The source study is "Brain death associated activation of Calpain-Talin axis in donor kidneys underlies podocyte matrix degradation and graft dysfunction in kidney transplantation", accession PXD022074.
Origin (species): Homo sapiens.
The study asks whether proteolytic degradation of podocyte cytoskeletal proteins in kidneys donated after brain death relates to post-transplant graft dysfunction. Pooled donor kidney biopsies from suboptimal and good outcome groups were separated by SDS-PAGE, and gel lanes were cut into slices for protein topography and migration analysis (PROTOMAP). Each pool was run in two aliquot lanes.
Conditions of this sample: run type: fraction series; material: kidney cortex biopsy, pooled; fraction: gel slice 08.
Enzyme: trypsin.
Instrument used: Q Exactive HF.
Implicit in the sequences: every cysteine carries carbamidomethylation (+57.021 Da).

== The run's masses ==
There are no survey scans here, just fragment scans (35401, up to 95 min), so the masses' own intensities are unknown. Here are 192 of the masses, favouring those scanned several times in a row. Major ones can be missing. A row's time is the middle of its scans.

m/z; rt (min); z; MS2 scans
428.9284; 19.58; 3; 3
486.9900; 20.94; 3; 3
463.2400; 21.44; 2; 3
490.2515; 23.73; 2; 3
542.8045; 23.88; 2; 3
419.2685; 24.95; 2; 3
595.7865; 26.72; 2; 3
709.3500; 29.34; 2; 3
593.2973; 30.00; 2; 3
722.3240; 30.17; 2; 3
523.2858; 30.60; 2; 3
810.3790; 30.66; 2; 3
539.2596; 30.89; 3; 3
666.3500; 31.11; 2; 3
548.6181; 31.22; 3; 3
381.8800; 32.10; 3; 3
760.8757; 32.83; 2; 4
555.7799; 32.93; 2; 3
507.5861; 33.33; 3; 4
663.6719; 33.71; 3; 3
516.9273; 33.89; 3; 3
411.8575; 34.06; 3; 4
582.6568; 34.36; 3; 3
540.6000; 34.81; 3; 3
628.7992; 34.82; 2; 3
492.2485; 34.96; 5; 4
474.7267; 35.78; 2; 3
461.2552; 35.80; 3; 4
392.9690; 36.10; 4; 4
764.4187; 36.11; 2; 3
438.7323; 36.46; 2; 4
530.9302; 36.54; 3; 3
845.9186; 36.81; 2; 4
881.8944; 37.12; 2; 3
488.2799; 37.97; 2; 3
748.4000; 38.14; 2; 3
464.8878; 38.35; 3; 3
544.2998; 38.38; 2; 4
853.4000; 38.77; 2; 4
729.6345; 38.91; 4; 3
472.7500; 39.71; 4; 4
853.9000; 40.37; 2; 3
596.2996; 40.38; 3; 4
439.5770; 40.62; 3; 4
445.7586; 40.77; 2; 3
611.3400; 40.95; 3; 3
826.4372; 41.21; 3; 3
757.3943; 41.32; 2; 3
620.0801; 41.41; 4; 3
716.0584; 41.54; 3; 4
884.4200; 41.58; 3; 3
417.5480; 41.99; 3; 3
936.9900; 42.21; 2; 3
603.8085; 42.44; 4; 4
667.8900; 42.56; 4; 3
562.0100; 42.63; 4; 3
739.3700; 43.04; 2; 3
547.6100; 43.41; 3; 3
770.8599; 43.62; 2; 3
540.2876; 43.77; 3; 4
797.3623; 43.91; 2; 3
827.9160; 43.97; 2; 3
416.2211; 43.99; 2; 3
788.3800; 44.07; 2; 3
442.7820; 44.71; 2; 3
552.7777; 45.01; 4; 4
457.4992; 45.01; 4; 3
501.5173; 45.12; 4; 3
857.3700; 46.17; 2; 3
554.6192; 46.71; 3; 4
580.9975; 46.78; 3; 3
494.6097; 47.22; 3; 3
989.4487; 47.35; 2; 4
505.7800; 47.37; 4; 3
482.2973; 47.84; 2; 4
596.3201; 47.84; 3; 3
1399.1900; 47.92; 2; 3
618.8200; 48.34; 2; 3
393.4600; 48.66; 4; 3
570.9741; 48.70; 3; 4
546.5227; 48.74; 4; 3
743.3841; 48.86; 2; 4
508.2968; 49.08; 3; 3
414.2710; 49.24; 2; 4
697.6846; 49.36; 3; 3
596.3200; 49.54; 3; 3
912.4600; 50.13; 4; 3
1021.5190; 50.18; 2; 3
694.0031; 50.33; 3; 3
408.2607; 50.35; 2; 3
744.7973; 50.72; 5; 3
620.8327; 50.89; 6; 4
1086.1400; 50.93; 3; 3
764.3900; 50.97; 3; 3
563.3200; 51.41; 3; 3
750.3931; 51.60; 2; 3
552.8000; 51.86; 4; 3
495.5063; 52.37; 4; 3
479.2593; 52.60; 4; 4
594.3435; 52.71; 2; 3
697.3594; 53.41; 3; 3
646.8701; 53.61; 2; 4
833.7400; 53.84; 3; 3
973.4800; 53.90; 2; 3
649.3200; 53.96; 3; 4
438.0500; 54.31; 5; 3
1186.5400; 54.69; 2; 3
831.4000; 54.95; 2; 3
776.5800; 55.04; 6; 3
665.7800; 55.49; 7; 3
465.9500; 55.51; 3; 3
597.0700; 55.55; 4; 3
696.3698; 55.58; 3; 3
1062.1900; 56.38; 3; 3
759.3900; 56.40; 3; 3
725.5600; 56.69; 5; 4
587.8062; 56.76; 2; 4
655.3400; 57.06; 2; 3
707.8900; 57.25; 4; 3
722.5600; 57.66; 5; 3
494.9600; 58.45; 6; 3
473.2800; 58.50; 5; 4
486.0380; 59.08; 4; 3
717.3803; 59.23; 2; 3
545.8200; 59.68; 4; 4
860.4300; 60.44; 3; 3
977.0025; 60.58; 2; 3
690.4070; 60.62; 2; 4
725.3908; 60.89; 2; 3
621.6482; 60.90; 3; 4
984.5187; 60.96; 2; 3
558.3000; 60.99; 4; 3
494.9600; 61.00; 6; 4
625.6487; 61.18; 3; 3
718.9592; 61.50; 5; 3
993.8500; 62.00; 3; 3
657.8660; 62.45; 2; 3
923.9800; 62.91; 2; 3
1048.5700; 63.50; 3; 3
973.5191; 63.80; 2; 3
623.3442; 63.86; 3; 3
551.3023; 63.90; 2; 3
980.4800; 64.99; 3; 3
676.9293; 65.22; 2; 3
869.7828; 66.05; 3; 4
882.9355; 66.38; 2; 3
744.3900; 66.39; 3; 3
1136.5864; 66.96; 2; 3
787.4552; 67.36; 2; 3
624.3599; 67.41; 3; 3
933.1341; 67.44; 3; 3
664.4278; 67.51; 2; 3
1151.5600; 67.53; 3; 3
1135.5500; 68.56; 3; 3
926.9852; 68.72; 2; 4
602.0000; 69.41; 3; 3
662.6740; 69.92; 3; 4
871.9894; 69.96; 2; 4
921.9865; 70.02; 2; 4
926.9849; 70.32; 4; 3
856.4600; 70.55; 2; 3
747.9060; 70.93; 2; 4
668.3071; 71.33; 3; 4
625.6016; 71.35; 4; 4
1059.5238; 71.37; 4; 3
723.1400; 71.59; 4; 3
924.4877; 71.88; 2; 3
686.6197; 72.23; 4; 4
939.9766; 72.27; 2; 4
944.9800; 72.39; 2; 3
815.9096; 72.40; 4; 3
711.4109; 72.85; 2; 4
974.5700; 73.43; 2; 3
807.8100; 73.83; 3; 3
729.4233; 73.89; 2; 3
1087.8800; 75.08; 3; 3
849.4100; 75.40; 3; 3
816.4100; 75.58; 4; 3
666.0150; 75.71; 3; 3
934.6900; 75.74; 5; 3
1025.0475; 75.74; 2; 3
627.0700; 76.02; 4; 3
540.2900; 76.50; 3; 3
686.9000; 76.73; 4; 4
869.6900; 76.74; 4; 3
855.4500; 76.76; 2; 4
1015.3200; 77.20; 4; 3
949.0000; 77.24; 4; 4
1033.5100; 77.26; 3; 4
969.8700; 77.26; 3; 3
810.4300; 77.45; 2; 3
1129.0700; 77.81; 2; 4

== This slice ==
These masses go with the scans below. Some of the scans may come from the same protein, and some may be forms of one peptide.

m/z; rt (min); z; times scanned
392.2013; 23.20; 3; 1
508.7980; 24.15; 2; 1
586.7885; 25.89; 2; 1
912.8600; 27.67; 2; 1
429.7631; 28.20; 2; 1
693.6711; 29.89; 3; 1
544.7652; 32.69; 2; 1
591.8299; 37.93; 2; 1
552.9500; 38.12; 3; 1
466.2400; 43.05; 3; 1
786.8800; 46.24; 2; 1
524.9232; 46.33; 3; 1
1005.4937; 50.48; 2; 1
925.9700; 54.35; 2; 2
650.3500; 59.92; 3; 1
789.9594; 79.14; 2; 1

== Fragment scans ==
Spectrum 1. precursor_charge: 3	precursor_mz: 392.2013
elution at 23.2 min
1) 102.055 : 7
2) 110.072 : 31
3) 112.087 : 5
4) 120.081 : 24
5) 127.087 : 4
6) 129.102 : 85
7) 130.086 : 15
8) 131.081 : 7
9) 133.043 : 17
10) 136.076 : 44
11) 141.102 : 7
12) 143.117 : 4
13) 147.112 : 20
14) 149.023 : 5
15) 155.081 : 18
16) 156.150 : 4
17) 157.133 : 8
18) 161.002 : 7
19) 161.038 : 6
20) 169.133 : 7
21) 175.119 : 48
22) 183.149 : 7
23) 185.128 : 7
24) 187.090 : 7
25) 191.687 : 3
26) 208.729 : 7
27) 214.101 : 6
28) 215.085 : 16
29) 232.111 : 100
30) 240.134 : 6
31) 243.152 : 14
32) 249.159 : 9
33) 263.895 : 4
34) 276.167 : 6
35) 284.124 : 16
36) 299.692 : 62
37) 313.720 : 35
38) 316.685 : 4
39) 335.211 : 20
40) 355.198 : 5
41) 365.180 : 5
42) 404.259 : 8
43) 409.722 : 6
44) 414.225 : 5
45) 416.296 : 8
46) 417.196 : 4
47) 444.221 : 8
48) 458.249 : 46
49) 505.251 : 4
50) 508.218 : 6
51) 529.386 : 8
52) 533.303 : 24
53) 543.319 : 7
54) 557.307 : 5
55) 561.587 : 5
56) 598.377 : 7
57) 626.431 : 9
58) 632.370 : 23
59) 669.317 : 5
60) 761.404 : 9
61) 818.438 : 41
Ranked matches:
#1 CVPGEVEKTR, 99%
Matched peaks:
102.06 → imm. E
112.09 → imm. R-NH3
133.04 → a1+
175.12 → y1+
232.11 → a2+
276.17 → y2+
284.12 → int PGE
316.69 → y5++
404.26 → y3+
409.72 → y7++
458.25 → y8++
533.30 → y4+
632.37 → y5+
761.40 → y6+
818.44 → y7+

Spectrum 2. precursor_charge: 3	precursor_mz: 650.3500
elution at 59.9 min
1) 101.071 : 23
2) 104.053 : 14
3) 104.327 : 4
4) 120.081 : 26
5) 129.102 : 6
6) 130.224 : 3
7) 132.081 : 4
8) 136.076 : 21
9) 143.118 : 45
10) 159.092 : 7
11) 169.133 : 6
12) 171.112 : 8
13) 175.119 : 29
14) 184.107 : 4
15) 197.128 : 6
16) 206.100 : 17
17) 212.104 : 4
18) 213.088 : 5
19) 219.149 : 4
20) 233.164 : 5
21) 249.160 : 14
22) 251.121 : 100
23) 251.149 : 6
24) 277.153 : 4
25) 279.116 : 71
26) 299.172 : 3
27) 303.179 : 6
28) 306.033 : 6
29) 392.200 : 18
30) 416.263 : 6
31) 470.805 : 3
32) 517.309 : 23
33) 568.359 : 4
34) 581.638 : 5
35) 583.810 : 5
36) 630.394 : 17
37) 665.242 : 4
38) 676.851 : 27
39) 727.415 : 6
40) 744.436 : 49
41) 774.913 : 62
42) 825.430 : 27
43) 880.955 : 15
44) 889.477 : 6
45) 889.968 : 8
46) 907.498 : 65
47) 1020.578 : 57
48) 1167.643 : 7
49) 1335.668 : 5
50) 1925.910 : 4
Ranked matches:
#1 GLQTPVWTEYESILRR with an M+1 precursor, 90%
Matched peaks:
101.07 → imm. Q
136.08 → imm. Y
143.12 → a2+
159.09 → imm. W
171.11 → b2+
175.12 → y1+
299.17 → b3+
583.81 → y9++
676.85 → y10++
774.91 → y12++
825.43 → y13++
880.96 → y14-NH3++
1335.67 → y10-NH3+

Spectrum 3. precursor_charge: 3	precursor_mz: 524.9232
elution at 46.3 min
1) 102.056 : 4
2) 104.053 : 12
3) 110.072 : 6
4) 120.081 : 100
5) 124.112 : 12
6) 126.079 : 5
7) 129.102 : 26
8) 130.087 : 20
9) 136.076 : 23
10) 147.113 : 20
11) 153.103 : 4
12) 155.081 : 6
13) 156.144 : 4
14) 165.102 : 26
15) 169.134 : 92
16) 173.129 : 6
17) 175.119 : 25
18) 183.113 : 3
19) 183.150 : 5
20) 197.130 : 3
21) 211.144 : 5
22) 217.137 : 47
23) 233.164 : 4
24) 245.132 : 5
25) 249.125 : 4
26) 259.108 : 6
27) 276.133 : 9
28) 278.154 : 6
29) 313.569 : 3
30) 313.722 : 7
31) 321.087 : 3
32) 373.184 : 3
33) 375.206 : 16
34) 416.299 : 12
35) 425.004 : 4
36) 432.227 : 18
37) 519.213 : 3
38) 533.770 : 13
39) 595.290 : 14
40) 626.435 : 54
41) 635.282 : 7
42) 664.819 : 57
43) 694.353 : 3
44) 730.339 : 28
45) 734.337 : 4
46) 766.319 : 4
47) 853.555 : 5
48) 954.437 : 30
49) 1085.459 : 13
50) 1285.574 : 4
Ranked matches:
#1 LMFDRSEVYGPMK, 99%
Matched peaks:
102.06 → imm. E
104.05 → imm. M
120.08 → imm. F
129.10 → y1-H2O+
130.09 → y1-NH3+
136.08 → imm. Y
147.11 → y1+
155.08 → int GP
217.14 → a2+
245.13 → b2+
278.15 → y2+
373.18 → int RSE
375.21 → y3+
432.23 → y4+
533.77 → y9++
595.29 → y5+
664.82 → y11++
694.35 → y6+
730.34 → y12++

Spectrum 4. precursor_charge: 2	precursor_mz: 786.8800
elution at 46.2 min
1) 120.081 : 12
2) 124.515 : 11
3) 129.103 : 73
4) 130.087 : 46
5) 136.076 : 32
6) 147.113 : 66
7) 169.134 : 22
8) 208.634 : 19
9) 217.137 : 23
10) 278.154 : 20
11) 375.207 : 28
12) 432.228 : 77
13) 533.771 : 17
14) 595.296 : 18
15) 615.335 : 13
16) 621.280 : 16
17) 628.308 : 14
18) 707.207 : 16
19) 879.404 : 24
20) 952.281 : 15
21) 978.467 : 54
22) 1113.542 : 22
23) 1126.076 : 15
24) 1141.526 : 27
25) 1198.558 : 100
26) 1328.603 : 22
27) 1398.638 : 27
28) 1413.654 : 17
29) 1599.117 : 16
The same neutral mass as scan 3, in a different charge state and at about the same time. Shared peaks include scan 3's y1+, y2+, y3+, y4+, y5+ and y9++.
Ranked matches:
#1 LMFDRSEVYGPMK, 99%
Matched peaks:
120.08 → imm. F
129.10 → y1-H2O+
130.09 → y1-NH3+
136.08 → imm. Y
147.11 → y1+
217.14 → a2+
278.15 → y2+
375.21 → y3+
432.23 → y4+
533.77 → y9++
595.30 → y5+
879.40 → b7+
978.47 → b8+
1113.54 → a9+
1141.53 → b9+
1198.56 → b10+

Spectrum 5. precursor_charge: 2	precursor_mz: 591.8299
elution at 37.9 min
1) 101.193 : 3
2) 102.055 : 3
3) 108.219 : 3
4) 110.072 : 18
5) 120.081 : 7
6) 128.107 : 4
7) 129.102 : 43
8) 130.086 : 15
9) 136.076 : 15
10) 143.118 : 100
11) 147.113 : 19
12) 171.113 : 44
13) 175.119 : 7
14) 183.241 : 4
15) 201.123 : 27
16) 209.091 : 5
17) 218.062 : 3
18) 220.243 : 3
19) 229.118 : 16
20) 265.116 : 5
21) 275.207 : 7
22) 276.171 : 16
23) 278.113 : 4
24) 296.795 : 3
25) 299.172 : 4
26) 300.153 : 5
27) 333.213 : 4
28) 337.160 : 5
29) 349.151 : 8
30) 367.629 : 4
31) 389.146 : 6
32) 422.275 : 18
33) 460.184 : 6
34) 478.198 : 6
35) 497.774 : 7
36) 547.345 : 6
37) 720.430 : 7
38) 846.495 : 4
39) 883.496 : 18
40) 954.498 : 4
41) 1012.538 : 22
Ranked matches:
#1 AVEYNALFKK, 99%
Matched peaks:
102.06 → imm. E
120.08 → imm. F
129.10 → y1-H2O+
130.09 → y1-NH3+
136.08 → imm. Y
143.12 → a2+
147.11 → y1+
171.11 → b2+
201.12 → int VE-CO
229.12 → int VE
275.21 → y2+
276.17 → int FK
278.11 → int YN
299.17 → int NAL
300.15 → b3+
349.15 → int YNA
422.28 → y3+
497.77 → y8-H2O++
720.43 → y6+
883.50 → y7+
1012.54 → y8+

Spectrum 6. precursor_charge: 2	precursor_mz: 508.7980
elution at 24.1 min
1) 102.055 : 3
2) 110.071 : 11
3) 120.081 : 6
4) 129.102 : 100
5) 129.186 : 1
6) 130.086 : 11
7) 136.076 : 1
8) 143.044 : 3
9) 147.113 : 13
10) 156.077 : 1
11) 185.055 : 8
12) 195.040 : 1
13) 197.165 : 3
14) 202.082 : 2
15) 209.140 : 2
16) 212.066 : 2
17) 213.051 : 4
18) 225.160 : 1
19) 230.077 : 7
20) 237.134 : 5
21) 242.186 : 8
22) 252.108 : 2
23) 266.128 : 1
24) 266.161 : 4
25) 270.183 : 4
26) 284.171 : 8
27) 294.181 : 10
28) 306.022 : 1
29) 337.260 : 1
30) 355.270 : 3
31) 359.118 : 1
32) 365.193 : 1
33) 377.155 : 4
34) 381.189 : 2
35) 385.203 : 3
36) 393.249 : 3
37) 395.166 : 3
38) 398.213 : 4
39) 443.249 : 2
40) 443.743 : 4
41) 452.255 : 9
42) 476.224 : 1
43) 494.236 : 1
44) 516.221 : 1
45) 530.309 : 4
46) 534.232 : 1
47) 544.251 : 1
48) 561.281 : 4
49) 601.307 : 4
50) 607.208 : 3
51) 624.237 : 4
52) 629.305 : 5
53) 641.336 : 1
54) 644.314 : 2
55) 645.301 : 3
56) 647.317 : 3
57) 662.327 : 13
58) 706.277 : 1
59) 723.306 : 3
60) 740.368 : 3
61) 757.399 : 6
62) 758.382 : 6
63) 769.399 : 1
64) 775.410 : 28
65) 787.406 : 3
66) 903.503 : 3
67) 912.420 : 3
Ranked matches:
#1 IKLTYNHK, 99%
Matched peaks:
110.07 → imm. H
129.10 → y1-H2O+
130.09 → y1-NH3+
136.08 → imm. Y
147.11 → y1+
225.16 → b2-NH3+
242.19 → b2+
266.16 → y2-H2O+
284.17 → y2+
337.26 → b3-H2O+
355.27 → b3+
381.19 → y3-NH3+
398.21 → y3+
443.25 → y7-H2O++
443.74 → y7-NH3++
452.26 → y7++
516.22 → int TYNH
544.25 → y4-NH3+
561.28 → y4+
644.31 → y5-H2O+
645.30 → y5-NH3+
662.33 → y5+
757.40 → y6-H2O+
758.38 → y6-NH3+
775.41 → y6+
903.50 → y7+

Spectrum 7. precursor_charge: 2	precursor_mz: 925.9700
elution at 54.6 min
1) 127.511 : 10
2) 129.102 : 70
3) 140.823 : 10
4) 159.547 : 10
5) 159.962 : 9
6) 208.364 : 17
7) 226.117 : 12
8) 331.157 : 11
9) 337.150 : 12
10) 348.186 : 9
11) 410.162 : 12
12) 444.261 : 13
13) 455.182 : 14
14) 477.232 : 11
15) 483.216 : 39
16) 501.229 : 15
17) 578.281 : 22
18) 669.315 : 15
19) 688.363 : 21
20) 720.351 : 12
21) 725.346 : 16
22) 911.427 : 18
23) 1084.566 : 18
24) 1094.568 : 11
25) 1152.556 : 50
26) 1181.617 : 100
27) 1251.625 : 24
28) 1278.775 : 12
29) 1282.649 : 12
Ranked matches:
#1 ENKEVVLQWFTENSK, 99%
Matched peaks:
129.10 → y1-H2O+
331.16 → y3-NH3+
348.19 → y3+
477.23 → y4+
483.22 → b4-H2O+
501.23 → b4+
578.28 → y5+
725.35 → y6+
911.43 → y7+
1152.56 → y9+
1251.63 → y10+

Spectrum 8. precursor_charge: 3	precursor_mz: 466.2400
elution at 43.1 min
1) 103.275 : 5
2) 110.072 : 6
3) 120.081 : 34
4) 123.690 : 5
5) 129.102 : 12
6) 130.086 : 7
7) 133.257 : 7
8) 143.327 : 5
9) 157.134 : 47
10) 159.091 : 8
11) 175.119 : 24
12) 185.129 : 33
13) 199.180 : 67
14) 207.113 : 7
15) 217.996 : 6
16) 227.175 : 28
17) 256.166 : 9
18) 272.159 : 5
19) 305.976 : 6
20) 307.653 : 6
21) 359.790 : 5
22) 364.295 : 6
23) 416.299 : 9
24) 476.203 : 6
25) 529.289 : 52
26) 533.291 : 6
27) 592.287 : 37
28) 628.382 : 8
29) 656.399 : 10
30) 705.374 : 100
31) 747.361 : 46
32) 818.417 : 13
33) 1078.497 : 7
Ranked matches: no peptide assigned

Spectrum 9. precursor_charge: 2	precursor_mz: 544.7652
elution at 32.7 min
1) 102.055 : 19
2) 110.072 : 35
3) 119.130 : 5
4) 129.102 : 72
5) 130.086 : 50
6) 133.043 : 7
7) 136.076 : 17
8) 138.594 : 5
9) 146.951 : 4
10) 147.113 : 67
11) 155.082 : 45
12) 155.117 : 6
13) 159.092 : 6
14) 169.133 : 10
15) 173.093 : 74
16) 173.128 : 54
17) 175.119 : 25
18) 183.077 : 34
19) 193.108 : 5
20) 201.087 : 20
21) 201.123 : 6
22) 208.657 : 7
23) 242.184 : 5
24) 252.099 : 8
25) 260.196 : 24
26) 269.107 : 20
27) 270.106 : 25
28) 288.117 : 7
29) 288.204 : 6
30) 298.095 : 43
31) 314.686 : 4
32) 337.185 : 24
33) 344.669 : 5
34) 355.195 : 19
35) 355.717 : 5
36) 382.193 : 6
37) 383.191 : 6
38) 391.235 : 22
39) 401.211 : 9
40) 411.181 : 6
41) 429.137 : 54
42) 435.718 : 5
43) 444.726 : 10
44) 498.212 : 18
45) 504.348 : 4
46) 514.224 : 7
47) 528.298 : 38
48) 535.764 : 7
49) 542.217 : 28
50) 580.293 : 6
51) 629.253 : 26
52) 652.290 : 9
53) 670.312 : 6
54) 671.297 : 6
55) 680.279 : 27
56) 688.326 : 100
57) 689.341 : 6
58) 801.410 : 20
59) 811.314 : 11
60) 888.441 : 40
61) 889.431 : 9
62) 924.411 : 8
Ranked matches:
#1 EASICHMLK, 99%
Matched peaks:
102.06 → a1+
110.07 → imm. H
129.10 → y1-H2O+
130.09 → y1-NH3+
133.04 → imm. C(cam)
147.11 → y1+
173.09 → a2+
173.13 → int SI-CO
183.08 → b2-H2O+
201.09 → b2+
201.12 → int SI
242.18 → y2-H2O+
260.20 → y2+
269.11 → int HM
270.11 → b3-H2O+
288.12 → b3+
298.10 → int CH
344.67 → y5++
382.19 → int HML
383.19 → b4-H2O+
391.24 → y3+
411.18 → int ICH
429.14 → int CHM
435.72 → y7-H2O++
444.73 → y7++
498.21 → int SICH
528.30 → y4+
535.76 → precursor-H2O++
542.22 → int ICHM
671.30 → y5-NH3+
680.28 → b6-H2O+
688.33 → y5+
801.41 → y6+
811.31 → b7-H2O+
888.44 → y7+
924.41 → b8-H2O+

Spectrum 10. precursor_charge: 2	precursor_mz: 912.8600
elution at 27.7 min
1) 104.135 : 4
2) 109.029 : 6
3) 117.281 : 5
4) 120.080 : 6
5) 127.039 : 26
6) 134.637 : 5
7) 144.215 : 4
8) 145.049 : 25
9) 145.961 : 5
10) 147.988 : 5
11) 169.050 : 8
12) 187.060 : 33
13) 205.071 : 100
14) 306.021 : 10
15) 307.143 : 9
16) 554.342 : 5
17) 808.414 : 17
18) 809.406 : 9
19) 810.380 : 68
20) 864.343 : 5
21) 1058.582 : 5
Ranked matches: unidentified

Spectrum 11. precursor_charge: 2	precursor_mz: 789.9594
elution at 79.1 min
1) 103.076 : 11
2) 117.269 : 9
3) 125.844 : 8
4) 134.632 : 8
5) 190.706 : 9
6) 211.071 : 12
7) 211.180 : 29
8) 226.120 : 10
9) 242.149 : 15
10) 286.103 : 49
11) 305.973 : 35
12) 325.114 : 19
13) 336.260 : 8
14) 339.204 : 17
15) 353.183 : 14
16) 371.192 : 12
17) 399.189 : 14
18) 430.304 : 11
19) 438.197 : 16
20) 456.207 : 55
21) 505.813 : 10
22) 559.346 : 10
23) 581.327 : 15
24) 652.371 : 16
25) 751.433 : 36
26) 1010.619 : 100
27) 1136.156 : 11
Ranked matches:
#1 [Acetyl]-ADGLGIPQLLEAVLK, 40%
#2 none of these, 60%
Matched peaks:
211.07 → b2-H2O+
226.12 → int PQ
242.15 → int QL
286.10 → b3+
339.20 → int IPQ
371.19 → a4+
399.19 → b4+
430.30 → y4+
438.20 → b5-H2O+
456.21 → b5+
505.81 → y9++
559.35 → y5+
581.33 → int PQLLE
1010.62 → y9+

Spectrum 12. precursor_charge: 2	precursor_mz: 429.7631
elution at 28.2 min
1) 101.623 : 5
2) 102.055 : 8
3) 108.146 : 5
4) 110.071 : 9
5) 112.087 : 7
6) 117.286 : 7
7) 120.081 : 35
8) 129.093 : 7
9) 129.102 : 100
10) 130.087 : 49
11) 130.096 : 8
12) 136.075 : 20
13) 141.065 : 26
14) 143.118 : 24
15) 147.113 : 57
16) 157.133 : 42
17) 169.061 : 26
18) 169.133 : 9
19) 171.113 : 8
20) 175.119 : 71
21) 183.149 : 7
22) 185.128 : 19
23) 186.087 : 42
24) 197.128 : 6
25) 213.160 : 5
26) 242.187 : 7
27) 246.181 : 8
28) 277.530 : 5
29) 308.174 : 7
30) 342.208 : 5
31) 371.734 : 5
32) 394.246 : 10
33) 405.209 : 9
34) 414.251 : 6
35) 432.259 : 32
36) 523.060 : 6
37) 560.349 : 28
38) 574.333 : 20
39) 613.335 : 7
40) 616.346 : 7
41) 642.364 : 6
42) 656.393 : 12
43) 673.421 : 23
Ranked matches:
#1 ANIKWVK, 99%
Matched peaks:
129.10 → y1-H2O+
130.09 → y1-NH3+
147.11 → y1+
169.06 → b2-NH3+
186.09 → b2+
246.18 → y2+
394.25 → y6++
414.25 → y3-H2O+
432.26 → y3+
560.35 → y4+
613.34 → b5+

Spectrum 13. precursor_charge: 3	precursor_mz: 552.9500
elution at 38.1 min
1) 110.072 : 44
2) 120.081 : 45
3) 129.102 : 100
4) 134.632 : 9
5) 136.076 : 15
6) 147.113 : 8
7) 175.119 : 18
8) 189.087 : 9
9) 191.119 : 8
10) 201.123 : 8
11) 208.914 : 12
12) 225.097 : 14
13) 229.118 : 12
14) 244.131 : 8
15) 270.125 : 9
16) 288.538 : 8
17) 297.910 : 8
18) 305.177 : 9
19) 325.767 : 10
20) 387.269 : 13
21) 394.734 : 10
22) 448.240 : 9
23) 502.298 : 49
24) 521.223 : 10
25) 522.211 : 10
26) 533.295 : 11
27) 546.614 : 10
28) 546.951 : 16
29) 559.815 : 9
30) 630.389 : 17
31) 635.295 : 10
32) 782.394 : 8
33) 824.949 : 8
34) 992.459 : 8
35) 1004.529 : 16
Ranked matches:
#1 QWSHISESAKDLVR with an M+1 precursor, 85%
#2 Q[Deamidated]WSHISESAKDLVR, 15%
Either deamidation, or the instrument picked a heavier isotope.
Matched peaks (top candidate):
110.07 → imm. H
175.12 → y1+
201.12 → int IS
225.10 → int SH
229.12 → int DL
270.13 → b4++
387.27 → y3+
394.73 → y7++
502.30 → y4+
521.22 → b4-H2O+
522.21 → b4-NH3+
546.61 → precursor-H2O+++
546.95 → precursor-NH3+++
630.39 → y5+
635.30 → b11++
1004.53 → y9+

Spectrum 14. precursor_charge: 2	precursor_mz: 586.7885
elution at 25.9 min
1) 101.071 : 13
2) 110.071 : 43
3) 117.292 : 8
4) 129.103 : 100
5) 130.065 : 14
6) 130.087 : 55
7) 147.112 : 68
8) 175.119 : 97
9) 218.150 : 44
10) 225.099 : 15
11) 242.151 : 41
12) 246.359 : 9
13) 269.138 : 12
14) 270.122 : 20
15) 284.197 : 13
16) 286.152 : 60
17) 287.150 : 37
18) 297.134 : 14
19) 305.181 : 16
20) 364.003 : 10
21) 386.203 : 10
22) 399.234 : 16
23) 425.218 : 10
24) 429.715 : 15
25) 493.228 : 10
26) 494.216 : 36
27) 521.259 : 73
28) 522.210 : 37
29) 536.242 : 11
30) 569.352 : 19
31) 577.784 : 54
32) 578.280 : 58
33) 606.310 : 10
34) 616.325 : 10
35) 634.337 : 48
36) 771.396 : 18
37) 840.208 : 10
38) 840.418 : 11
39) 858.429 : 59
Ranked matches:
#1 QWSHISESAK, 99%
Matched peaks:
101.07 → a1+
110.07 → imm. H
129.10 → y1-H2O+
130.09 → y1-NH3+
147.11 → y1+
218.15 → y2+
225.10 → int SH
287.15 → a2+
297.13 → b2-H2O+
305.18 → y3+
386.20 → y7++
429.72 → y8++
521.26 → y5+
522.21 → b4-NH3+
577.78 → precursor-H2O++
616.33 → y6-H2O+
634.34 → y6+
771.40 → y7+
840.42 → y8-H2O+
858.43 → y8+

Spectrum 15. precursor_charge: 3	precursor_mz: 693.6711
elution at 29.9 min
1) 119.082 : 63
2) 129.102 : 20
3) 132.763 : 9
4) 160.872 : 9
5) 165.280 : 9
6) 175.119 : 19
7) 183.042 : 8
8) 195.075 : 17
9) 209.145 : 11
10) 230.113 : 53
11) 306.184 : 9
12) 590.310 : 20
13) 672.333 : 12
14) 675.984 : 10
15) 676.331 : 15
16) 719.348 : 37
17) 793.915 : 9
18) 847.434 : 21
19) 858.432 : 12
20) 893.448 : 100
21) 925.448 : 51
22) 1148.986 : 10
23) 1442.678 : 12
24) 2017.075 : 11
Ranked matches:
#1 TQAEEREM[Oxidation]IQKECAAIR, 90%
Matched peaks:
175.12 → y1+
230.11 → b2+
590.31 → y5+
672.33 → precursor-CH4SO+++
719.35 → y6+
847.43 → y7+
893.45 → y15-CH4SO++
925.45 → y15++

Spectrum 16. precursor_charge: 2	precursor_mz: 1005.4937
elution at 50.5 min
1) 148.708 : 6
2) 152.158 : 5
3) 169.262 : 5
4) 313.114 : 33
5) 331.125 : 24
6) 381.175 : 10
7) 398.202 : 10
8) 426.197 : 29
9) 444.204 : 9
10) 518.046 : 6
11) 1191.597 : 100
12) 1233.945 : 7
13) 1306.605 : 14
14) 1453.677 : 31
Ranked matches:
#1 ENSLLFDPLSSSSSNKER, 90%
Matched peaks:
313.11 → b3-H2O+
331.13 → b3+
426.20 → b4-H2O+
444.20 → b4+
1191.60 → y11+
1306.61 → y12+
1453.68 → y13+

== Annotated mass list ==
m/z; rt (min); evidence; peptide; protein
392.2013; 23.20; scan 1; CVPGEVEKTR; NID1
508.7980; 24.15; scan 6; IKLTYNHK; AP1G1
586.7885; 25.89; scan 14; QWSHISESAK; CASK
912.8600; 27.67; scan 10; unlabelled; -
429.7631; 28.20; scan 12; ANIKWVK; ANPEP
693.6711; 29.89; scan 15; TQAEEREM[Oxidation]IQKECAAIR; AP1G1
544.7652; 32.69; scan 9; EASICHMLK; CASK
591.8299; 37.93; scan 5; AVEYNALFKK; AP1G1
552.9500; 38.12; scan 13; QWSHISESAKDLVR with an M+1 precursor; CASK
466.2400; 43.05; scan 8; unlabelled; -
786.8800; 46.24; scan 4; LMFDRSEVYGPMK; ANPEP
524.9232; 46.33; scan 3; LMFDRSEVYGPMK; ANPEP
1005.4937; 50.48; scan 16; ENSLLFDPLSSSSSNKER; ANPEP
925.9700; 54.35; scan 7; ENKEVVLQWFTENSK; ANPEP
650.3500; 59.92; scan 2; GLQTPVWTEYESILRR with an M+1 precursor; FUOM
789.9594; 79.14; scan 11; [Acetyl]-ADGLGIPQLLEAVLK (only a guess); FUOM, if the peptide is right

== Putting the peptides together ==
- Scans 3, 4, 7, 12 and 16: 4 peptides of Aminopeptidase N (ANPEP, P15144). These scans cover residues 364-381, 707-719 and 946-967 of its 967 residues.
- Scans 5, 6 and 15: 3 peptides of AP-1 complex subunit gamma-1 (AP1G1, O43747). These scans cover residues 19-35, 563-572 and 796-803 of its 822 residues.
- Scans 9, 13 and 14: 3 peptides of Peripheral plasma membrane protein CASK (CASK, O14936). These scans cover residues 62-70 and 241-254 of its 926 residues.